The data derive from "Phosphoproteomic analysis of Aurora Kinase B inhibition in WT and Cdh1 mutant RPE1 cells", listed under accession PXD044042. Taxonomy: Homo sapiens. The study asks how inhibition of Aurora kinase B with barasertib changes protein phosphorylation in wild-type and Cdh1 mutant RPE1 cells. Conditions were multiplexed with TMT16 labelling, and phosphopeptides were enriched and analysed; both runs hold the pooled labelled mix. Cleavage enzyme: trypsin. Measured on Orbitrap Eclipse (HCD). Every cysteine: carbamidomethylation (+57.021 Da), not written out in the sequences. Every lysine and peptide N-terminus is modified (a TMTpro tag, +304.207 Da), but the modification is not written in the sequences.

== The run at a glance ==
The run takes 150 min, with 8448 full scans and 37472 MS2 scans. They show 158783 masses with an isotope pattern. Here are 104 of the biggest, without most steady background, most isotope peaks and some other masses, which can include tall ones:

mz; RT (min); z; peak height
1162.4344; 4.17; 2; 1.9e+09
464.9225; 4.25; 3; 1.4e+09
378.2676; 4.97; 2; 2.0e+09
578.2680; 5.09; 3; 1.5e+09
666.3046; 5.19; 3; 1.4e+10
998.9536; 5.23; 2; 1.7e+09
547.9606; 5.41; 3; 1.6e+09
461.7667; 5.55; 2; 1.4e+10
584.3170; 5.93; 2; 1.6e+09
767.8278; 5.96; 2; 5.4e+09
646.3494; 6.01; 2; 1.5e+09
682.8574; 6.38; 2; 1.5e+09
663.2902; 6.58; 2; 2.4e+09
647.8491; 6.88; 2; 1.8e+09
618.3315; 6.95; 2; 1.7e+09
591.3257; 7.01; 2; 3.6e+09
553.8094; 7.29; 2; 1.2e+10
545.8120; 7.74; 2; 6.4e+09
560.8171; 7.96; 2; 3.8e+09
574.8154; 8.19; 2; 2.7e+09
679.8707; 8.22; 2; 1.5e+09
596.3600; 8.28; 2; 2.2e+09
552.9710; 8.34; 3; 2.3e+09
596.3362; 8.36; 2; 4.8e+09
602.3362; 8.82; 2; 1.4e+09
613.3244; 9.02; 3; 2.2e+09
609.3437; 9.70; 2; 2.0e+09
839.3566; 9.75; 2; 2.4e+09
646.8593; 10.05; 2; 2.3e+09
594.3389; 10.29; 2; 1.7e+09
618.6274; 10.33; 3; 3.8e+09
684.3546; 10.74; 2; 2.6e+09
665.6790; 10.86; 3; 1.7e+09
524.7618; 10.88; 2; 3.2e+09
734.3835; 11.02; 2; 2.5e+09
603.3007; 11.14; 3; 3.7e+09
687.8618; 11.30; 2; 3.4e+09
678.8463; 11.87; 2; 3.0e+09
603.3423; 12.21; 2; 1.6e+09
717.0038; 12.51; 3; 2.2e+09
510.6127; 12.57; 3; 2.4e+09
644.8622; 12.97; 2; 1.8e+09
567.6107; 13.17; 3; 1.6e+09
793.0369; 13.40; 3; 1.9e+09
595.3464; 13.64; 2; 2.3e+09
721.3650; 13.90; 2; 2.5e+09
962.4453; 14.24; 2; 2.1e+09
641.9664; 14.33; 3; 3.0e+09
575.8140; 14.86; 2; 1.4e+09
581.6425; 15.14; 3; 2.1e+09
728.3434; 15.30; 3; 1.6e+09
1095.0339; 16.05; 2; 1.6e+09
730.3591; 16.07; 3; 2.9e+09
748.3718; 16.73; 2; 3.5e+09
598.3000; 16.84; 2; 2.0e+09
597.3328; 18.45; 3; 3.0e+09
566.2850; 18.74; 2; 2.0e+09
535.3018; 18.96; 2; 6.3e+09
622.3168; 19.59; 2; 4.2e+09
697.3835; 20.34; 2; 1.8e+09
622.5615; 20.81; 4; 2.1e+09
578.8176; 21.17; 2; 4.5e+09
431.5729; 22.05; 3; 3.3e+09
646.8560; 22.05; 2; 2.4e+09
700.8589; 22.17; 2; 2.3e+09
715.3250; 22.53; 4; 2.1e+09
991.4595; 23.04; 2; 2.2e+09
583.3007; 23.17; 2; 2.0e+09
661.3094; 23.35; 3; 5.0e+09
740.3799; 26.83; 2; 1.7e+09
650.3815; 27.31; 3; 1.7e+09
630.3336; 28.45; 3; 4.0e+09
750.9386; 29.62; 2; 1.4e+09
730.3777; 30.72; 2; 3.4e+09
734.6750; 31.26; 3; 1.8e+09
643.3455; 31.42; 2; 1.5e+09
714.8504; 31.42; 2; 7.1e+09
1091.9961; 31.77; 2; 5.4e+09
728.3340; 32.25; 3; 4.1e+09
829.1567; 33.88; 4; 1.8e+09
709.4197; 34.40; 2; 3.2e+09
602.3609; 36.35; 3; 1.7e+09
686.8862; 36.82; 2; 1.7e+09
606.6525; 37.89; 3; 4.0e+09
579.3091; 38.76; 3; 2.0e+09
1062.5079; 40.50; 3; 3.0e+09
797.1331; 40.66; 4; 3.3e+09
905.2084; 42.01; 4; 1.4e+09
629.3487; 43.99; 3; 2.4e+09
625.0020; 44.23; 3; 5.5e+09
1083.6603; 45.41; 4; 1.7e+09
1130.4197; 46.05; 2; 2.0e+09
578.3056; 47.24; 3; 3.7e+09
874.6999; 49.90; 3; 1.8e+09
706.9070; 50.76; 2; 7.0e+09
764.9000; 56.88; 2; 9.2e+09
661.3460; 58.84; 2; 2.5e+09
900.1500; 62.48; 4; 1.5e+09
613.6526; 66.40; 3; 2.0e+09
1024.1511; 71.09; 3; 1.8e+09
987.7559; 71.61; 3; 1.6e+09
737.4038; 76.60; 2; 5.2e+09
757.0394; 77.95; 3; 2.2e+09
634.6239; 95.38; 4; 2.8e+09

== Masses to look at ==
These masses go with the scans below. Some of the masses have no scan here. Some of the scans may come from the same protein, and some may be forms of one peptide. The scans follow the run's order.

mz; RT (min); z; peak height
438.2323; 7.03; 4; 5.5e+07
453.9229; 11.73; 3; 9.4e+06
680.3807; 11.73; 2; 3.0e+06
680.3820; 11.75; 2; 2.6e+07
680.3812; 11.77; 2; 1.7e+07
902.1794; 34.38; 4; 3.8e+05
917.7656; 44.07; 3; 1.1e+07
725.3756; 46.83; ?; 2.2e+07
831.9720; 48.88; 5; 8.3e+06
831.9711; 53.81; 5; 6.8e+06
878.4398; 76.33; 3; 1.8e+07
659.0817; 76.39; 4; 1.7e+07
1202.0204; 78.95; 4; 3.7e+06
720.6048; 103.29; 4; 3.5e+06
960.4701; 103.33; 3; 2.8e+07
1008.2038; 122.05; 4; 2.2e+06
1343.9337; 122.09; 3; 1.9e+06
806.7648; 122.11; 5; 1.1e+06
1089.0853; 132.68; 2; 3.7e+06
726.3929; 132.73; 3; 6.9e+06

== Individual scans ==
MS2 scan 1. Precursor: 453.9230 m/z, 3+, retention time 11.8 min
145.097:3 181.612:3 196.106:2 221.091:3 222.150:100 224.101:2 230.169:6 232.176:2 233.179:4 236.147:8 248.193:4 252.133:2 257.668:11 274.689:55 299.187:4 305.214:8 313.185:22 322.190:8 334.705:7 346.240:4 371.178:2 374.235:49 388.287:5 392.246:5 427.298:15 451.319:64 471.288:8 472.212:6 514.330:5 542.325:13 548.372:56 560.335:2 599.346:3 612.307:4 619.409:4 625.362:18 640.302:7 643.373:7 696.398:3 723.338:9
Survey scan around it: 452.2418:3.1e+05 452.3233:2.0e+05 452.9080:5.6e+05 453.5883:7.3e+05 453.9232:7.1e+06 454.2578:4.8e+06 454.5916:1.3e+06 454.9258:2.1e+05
Identified fragments: 451.319 [y1] | 548.372 [y2] | 274.689 [y2²⁺] | 542.325 [b3-H3PO4] | 723.338 [b4-H2O] | 305.214 [whole tag] | 471.288 [b2-H3PO4] | 640.302 [b3] | 643.373 [b4-H3PO4] | 472.212 [b1] | 612.307 [a3] | 619.409 [y3]
Match: S(+79.97)PATAPK
Probability: 90%

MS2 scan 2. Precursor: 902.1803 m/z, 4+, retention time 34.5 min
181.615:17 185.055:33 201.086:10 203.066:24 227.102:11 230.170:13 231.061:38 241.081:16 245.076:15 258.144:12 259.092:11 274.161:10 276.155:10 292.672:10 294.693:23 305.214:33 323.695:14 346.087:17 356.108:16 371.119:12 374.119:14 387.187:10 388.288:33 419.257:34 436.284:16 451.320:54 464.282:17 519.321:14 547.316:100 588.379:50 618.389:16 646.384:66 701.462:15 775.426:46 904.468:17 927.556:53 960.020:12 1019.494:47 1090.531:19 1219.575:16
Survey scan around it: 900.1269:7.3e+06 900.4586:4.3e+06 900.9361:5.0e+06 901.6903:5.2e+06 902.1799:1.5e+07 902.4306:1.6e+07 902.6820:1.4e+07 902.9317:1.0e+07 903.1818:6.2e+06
Identified fragments: 547.316 [b2] | 646.384 [b3] | 451.320 [y1] | 927.556 [y5] | 588.379 [y2] | 1019.494 [b6] | 775.426 [b4] | 231.061 [internal DD] | 419.257 [b1] | 305.214 [whole tag] | 203.066 [internal DD-CO] | 294.693 [y2²⁺] | 1090.531 [b7] | 904.468 [b5] | 464.282 [y5²⁺] | 1219.575 [b8] | 618.389 [a3] | 241.081 [internal EE-H2O] | 356.108 [internal EED-H2O] | 245.076 [internal ED] | 701.462 [y3] | 519.321 [a2] | 374.119 [internal EED] | 960.020 [y11²⁺] | 259.092 [internal EE] | 227.102 [internal PE] | 201.086 [internal AE]
Match: NQVEEDAEDS(+79.97)GEADDEEKPEIHK
Probability: 99%
Source protein: WD repeat and HMG-box DNA-binding protein 1 (WDHD1, O75717)

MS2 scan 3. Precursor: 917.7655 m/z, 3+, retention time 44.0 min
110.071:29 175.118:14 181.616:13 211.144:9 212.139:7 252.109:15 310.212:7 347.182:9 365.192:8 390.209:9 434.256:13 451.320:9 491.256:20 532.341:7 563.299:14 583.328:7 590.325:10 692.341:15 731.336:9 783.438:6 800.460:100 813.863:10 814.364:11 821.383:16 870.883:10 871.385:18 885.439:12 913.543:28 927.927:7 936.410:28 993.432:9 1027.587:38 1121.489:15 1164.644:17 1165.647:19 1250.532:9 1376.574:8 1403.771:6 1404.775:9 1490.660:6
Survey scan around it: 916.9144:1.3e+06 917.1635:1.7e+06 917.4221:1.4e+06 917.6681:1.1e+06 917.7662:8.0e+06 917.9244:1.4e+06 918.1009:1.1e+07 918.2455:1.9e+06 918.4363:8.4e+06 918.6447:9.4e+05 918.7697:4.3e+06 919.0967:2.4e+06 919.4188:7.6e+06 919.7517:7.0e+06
Identified fragments: 800.460 [y7] | 1027.587 [y9] | 110.071 [imm. H] | 913.543 [y8] | 936.410 [b5] | 491.256 [y4] | 1165.647 [y10 13C] | 871.385 [b13-H3PO4²⁺ 13C] | 1164.644 [y10] | 821.383 [b4] | 692.341 [b3] | 252.109 [internal HN] | 1121.489 [b7] | 175.118 [y1] | 563.299 [b2] | 434.256 [b1] | 814.364 [b12-H3PO4²⁺ 13C] | 590.325 [y5] | 870.883 [b13-H3PO4²⁺] | 813.863 [b12-H3PO4²⁺] | 211.144 [internal LP] | 993.432 [b6] | 390.209 [y3] | 1250.532 [b8] | 1404.775 [y13-H3PO4 13C] | 1376.574 [b10-H3PO4] | 365.192 [internal IHN] | 310.212 [internal PLV] | 783.438 [y7-NH3] | 1403.771 [y13-H3PO4]
Match: EEEEDGQEGS(+79.97)IHNLPLVTSQR
Probability: 99%
Source protein: WD repeat and HMG-box DNA-binding protein 1 (WDHD1, O75717)

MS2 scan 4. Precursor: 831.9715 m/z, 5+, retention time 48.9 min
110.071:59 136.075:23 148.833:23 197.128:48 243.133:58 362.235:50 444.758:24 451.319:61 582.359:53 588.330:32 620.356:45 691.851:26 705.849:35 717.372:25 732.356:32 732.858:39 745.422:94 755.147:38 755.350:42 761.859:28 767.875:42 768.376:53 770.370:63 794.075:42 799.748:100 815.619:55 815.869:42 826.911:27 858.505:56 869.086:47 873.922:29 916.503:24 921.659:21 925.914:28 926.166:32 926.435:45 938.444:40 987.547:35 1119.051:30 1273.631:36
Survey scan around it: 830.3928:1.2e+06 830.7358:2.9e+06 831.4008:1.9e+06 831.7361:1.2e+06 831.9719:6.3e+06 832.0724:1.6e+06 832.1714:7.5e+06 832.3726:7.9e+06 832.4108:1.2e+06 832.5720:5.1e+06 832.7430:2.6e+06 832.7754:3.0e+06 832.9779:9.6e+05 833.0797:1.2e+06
Identified fragments: 110.071 [imm. H] | 243.133 [y2-H2O] | 768.376 [b11²⁺ 13C] | 362.235 [b1] | 767.875 [b11²⁺] | 732.858 [b10²⁺ 13C] | 588.330 [b3] | 732.356 [b10²⁺] | 717.372 [b4] | 136.075 [imm. Y]
Match: GPEENYSRPEAPNEFY(+79.97)DGDHDNDKESDVEI
Probability: 40%
Close rivals: GPEENYSRPEAPNEFYDGDHDNDKES(+79.97)DVEI (prob. 20%); something unlisted (prob. 40%)
Source protein: Histone deacetylase 3 (HDAC3, O15379), if the peptide is right

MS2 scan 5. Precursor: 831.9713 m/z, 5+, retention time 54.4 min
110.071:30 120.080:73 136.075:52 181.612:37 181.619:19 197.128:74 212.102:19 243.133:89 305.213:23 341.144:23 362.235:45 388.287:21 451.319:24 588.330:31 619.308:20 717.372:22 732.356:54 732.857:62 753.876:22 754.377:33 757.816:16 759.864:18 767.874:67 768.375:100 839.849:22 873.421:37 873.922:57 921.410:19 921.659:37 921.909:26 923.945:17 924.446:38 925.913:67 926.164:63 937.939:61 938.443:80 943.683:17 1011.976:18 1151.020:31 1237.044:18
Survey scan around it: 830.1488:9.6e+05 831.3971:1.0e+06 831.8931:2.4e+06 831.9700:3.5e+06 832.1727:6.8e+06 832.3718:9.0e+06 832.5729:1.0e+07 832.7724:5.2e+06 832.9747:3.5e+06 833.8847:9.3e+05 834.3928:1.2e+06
Identified fragments: 768.375 [b11²⁺ 13C] | 243.133 [y2-H2O] | 938.443 [b14²⁺ 13C] | 120.080 [imm. F] | 767.874 [b11²⁺] | 732.857 [b10²⁺ 13C] | 937.939 [b14²⁺] | 873.922 [b13²⁺ 13C] | 732.356 [b10²⁺] | 136.075 [imm. Y] | 362.235 [b1] | 873.421 [b13²⁺] | 588.330 [b3] | 110.071 [imm. H] | 305.213 [whole tag] | 341.144 [internal PNE] | 717.372 [b4] | 619.308 [b8²⁺]
Match: GPEENYSRPEAPNEFY(+79.97)DGDHDNDKESDVEI
Probability: 75%
Close rivals: GPEENYSRPEAPNEFYDGDHDNDKES(+79.97)DVEI (prob. 15%)
Source protein: Histone deacetylase 3 (HDAC3, O15379)

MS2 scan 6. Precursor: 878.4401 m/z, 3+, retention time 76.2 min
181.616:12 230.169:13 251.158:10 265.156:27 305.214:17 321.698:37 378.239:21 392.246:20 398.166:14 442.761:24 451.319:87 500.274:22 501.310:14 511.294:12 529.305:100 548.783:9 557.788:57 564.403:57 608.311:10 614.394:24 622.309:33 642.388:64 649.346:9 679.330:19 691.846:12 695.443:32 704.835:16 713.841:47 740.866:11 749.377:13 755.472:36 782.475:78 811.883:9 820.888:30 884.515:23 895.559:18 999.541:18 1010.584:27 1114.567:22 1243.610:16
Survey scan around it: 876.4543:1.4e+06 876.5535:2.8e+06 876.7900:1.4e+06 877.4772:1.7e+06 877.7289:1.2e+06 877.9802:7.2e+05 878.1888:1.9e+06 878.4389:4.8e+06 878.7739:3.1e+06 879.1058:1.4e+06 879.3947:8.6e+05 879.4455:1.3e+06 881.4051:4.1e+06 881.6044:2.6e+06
Identified fragments: 529.305 [b2] | 451.319 [y1] | 782.475 [y4] | 642.388 [b3] | 557.788 [b7²⁺] | 564.403 [y2] | 713.841 [b10-H3PO4²⁺] | 321.698 [b3²⁺] | 755.472 [b4] | 622.309 [b8²⁺] | 695.443 [y3] | 820.888 [b12-H3PO4²⁺] | 265.156 [b2²⁺] | 1010.584 [y6] | 614.394 [a3] | 442.761 [b5²⁺] | 884.515 [b5] | 1114.567 [b7] | 500.274 [b6²⁺] | 378.239 [b4²⁺] | 392.246 [b1] | 679.330 [b9²⁺] | 999.541 [b6] | 895.559 [y5] | 305.214 [whole tag] | 1243.610 [b8] | 501.310 [a2] | 511.294 [b2-H2O] | 548.783 [b7-H2O²⁺]
Match: SHILEDDENS(+79.97)VDISMLK
Probability: 99%
Source protein: WD repeat and HMG-box DNA-binding protein 1 (WDHD1, O75717)

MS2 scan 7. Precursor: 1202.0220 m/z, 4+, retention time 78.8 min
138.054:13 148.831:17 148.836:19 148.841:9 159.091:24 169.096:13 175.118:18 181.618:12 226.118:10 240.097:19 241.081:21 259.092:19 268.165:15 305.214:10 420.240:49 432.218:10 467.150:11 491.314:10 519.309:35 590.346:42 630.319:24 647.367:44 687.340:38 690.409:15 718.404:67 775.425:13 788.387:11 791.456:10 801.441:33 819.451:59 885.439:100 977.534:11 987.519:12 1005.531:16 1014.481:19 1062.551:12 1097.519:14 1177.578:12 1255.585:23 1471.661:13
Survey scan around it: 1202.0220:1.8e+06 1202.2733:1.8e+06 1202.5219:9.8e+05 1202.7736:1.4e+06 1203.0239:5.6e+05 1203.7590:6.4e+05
Identified fragments: none
Match: no peptide assigned

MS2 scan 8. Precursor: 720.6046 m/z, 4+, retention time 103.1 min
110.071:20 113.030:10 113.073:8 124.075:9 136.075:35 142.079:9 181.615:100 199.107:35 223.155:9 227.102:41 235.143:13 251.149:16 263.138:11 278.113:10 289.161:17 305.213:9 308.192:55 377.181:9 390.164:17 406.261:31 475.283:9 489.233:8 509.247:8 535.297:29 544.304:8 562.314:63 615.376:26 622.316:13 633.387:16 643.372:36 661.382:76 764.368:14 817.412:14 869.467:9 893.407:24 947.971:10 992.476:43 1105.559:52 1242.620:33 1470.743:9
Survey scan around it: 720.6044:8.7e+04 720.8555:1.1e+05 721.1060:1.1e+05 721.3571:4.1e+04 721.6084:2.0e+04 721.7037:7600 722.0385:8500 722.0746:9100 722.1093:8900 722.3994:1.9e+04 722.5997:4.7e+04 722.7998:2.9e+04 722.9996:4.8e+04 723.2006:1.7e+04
Identified fragments: 661.382 [b4-H3PO4] | 562.314 [b3-H3PO4] | 1105.559 [y10] | 992.476 [y9] | 227.102 [internal PE] | 199.107 [internal PE-CO] | 136.075 [imm. Y] | 1242.620 [y11] | 406.261 [b1] | 535.297 [y5] | 893.407 [y8] | 110.071 [imm. H] | 289.161 [y3] | 390.164 [internal PEY] | 251.149 [internal LH] | 764.368 [y7] | 235.143 [internal YV-CO] | 263.138 [internal YV] | 278.113 [internal YN] | 947.971 [y16²⁺] | 475.283 [b2-H3PO4] | 223.155 [internal LH-CO] | 377.181 [internal VYN] | 305.213 [whole tag] | 489.233 [internal VPEY]
Match: TS(+79.97)SVPEYVYNLHLVENDFVGGR
Probability: 50%
Close rivals: TSS(+79.97)VPEYVYNLHLVENDFVGGR (prob. 45%)
Source protein: Plakophilin-2 (PKP2, Q99959)

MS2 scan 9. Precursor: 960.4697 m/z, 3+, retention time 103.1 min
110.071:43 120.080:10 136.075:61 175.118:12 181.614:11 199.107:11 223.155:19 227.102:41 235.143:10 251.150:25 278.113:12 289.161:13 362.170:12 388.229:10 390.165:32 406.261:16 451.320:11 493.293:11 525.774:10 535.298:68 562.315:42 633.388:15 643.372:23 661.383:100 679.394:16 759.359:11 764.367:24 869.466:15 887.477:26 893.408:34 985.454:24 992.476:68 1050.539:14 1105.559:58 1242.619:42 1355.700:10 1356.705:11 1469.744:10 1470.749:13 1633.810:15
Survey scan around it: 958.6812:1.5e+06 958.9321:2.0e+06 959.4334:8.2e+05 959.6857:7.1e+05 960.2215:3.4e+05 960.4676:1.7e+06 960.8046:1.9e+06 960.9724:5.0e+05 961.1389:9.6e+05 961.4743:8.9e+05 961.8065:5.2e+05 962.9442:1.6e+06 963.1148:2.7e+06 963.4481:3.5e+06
Identified fragments: 661.383 [b4-H3PO4] | 992.476 [y9] | 535.298 [y5] | 136.075 [imm. Y] | 1105.559 [y10] | 110.071 [imm. H] | 562.315 [b3-H3PO4] | 1242.619 [y11] | 227.102 [internal PE] | 893.408 [y8] | 390.165 [internal PEY] | 887.477 [b6-H3PO4] | 251.150 [internal LH] | 985.454 [b6] | 764.367 [y7] | 223.155 [internal LH-CO] | 406.261 [b1] | 1050.539 [b7-H3PO4] | 1470.749 [y13 13C] | 289.161 [y3] | 278.113 [internal YN] | 175.118 [y1] | 362.170 [internal DFV] | 199.107 [internal PE-CO] | 1356.705 [y12 13C] | 759.359 [b4] | 493.293 [b2] | 1469.744 [y13] | 388.229 [y4] | 120.080 [imm. F] | 1355.700 [y12]
Match: TSS(+79.97)VPEYVYNLHLVENDFVGGR
Probability: 95%
Source protein: Plakophilin-2 (PKP2, Q99959)

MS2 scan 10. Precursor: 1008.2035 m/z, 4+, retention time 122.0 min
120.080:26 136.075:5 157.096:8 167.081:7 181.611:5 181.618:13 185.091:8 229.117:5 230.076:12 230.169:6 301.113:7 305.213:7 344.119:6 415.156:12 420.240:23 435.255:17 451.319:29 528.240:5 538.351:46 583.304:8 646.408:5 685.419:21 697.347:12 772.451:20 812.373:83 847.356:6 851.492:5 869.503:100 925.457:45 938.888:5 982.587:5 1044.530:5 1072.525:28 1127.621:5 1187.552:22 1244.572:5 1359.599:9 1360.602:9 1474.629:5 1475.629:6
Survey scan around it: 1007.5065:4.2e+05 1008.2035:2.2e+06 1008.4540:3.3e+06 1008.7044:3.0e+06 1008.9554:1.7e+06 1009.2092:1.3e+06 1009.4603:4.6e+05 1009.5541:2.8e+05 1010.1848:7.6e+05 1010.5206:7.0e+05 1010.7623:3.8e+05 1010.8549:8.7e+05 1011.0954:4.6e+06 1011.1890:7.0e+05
Identified fragments: 869.503 [y5] | 812.373 [b4] | 538.351 [y2] | 925.457 [b5] | 451.319 [y1] | 1072.525 [b6] | 120.080 [imm. F] | 420.240 [b1] | 1187.552 [b7] | 685.419 [y3] | 772.451 [y4] | 435.255 [y5²⁺] | 697.347 [b3] | 415.156 [internal NDNA] | 230.076 [internal ND] | 1360.602 [b9 13C] | 1359.599 [b9] | 185.091 [internal PS] | 583.304 [b2] | 157.096 [internal PS-CO] | 167.081 [internal PS-H2O] | 305.213 [whole tag] | 301.113 [internal DNA] | 344.119 [internal NDN] | 1475.629 [b10 13C] | 1474.629 [b10] | 229.117 [internal DL] | 1244.572 [b8] | 851.492 [y5-H2O] | 1044.530 [a6] | 136.075 [imm. Y] | 982.587 [y6]
Match: DYNDLFDGDDM(+15.99)S(+79.97)NAGDFLNDNAVEIPSFSK
Probability: 99%
Source protein: WD repeat and HMG-box DNA-binding protein 1 (WDHD1, O75717)

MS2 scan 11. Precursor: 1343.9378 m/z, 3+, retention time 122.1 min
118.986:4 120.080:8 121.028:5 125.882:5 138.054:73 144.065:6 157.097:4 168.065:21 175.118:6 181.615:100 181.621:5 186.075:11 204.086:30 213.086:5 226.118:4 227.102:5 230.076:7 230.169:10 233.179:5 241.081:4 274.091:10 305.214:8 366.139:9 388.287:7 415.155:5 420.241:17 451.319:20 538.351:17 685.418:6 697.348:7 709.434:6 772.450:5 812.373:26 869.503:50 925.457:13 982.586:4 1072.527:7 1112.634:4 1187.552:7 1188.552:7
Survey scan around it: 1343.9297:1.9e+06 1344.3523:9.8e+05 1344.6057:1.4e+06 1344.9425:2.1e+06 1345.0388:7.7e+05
The same neutral mass as scan 10, at another charge and at about the same time. Shared peaks include that scan's b6, b7, y1, y2, y3, y4, y5 and y6.
Identified fragments: 869.503 [y5] | 812.373 [b4] | 451.319 [y1] | 538.351 [y2] | 420.241 [b1] | 925.457 [b5] | 305.214 [whole tag] | 120.080 [imm. F] | 1072.527 [b6] | 1188.552 [b7 13C] | 1187.552 [b7] | 697.348 [b3] | 685.418 [y3] | 772.450 [y4] | 415.155 [internal NDNA] | 982.586 [y6]
Match: DYNDLFDGDDM(+15.99)S(+79.97)NAGDFLNDNAVEIPSFSK
Probability: 90%
Source protein: WD repeat and HMG-box DNA-binding protein 1 (WDHD1, O75717)

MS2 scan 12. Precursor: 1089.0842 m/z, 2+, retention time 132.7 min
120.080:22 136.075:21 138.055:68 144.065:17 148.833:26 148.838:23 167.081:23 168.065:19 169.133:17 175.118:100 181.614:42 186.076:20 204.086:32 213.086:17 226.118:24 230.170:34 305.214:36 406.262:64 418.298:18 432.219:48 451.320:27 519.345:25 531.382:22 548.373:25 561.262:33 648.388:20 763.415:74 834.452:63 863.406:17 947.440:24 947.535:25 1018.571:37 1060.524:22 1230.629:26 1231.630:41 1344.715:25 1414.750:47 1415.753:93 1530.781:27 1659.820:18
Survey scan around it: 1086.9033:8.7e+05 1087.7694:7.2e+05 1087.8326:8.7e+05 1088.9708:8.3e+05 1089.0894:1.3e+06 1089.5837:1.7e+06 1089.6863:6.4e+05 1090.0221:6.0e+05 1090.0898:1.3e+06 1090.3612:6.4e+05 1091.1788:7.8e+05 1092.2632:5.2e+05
Identified fragments: 175.118 [y1] | 763.415 [b4] | 406.262 [b1] | 834.452 [b5] | 432.219 [y4] | 1414.750 [y14] | 1018.571 [b7] | 305.214 [whole tag] | 561.262 [y5] | 1230.629 [y12] | 947.535 [b6] | 519.345 [b2] | 947.440 [y9] | 1060.524 [y10] | 648.388 [b3]
Match: TIEDAIAVLSVAEEAADR
Probability: 99%
Source protein: Coiled-coil domain-containing protein 124 (CCDC124, Q96CT7)

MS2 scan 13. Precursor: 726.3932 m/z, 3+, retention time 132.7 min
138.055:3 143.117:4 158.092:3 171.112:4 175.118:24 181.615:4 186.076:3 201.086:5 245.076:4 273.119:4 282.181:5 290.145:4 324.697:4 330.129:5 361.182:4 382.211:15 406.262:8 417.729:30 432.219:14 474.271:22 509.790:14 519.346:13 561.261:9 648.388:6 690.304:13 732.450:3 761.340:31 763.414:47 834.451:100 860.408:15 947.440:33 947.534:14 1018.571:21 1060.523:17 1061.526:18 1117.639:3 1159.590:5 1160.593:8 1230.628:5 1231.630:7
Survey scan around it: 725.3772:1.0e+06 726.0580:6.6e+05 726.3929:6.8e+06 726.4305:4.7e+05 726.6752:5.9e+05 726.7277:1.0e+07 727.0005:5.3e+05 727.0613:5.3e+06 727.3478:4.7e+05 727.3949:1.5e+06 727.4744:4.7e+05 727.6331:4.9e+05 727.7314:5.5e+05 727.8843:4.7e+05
The same neutral mass as scan 12, at another charge and at about the same time. Recurring here: scan 12's b6, b7, y1, y4, y5, y9, y10 and y12.
Identified fragments: 834.451 [b5] | 763.414 [b4] | 947.440 [y9] | 761.340 [y7] | 175.118 [y1] | 1018.571 [b7] | 1061.526 [y10 13C] | 1060.523 [y10] | 860.408 [y8] | 432.219 [y4] | 947.534 [b6] | 519.346 [b2] | 690.304 [y6] | 561.261 [y5] | 406.262 [b1] | 1231.630 [y12 13C] | 648.388 [b3] | 1230.628 [y12] | 1159.590 [y11] | 201.086 [internal AE] | 330.129 [internal AEE] | 245.076 [internal ED] | 361.182 [y3] | 171.112 [internal AV] | 273.119 [y2-NH3] | 143.117 [internal AV-CO] | 290.145 [y2] | 1117.639 [b8] | 158.092 [y1-NH3]
Match: TIEDAIAVLSVAEEAADR
Probability: 99%
Source protein: Coiled-coil domain-containing protein 124 (CCDC124, Q96CT7)

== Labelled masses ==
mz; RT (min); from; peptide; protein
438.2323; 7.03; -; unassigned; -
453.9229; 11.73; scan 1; S(+79.97)PATAPK; -
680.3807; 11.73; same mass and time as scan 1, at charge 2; S(+79.97)PATAPK; -
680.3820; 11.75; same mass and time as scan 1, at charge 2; S(+79.97)PATAPK; -
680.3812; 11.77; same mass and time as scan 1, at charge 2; S(+79.97)PATAPK; -
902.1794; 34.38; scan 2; NQVEEDAEDS(+79.97)GEADDEEKPEIHK; WDHD1
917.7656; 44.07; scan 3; EEEEDGQEGS(+79.97)IHNLPLVTSQR; WDHD1
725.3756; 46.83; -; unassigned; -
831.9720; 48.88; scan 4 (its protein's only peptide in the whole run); GPEENYSRPEAPNEFY(+79.97)DGDHDNDKESDVEI (only a guess); HDAC3, if the peptide is right (rests on one peptide)
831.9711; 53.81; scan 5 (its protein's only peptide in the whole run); GPEENYSRPEAPNEFY(+79.97)DGDHDNDKESDVEI (site uncertain); HDAC3 (rests on one peptide)
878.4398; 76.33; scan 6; SHILEDDENS(+79.97)VDISMLK; WDHD1
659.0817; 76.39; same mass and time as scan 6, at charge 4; SHILEDDENS(+79.97)VDISMLK; WDHD1
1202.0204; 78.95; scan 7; unassigned; -
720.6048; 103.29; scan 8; TS(+79.97)SVPEYVYNLHLVENDFVGGR (site uncertain); PKP2
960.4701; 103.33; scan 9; TSS(+79.97)VPEYVYNLHLVENDFVGGR; PKP2
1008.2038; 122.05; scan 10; DYNDLFDGDDM(+15.99)S(+79.97)NAGDFLNDNAVEIPSFSK; WDHD1
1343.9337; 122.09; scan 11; DYNDLFDGDDM(+15.99)S(+79.97)NAGDFLNDNAVEIPSFSK; WDHD1
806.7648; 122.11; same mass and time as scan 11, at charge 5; DYNDLFDGDDM(+15.99)S(+79.97)NAGDFLNDNAVEIPSFSK; WDHD1
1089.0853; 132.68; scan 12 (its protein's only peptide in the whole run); TIEDAIAVLSVAEEAADR; CCDC124 (rests on one peptide)
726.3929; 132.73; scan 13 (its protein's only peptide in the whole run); TIEDAIAVLSVAEEAADR; CCDC124 (rests on one peptide)

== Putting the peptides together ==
- Scans 2, 3, 6, 10 and 11: 4 peptides of WD repeat and HMG-box DNA-binding protein 1 (WDHD1, O75717). These scans cover residues 322-351, 374-390, 398-418 and 859-881 of its 1129 residues.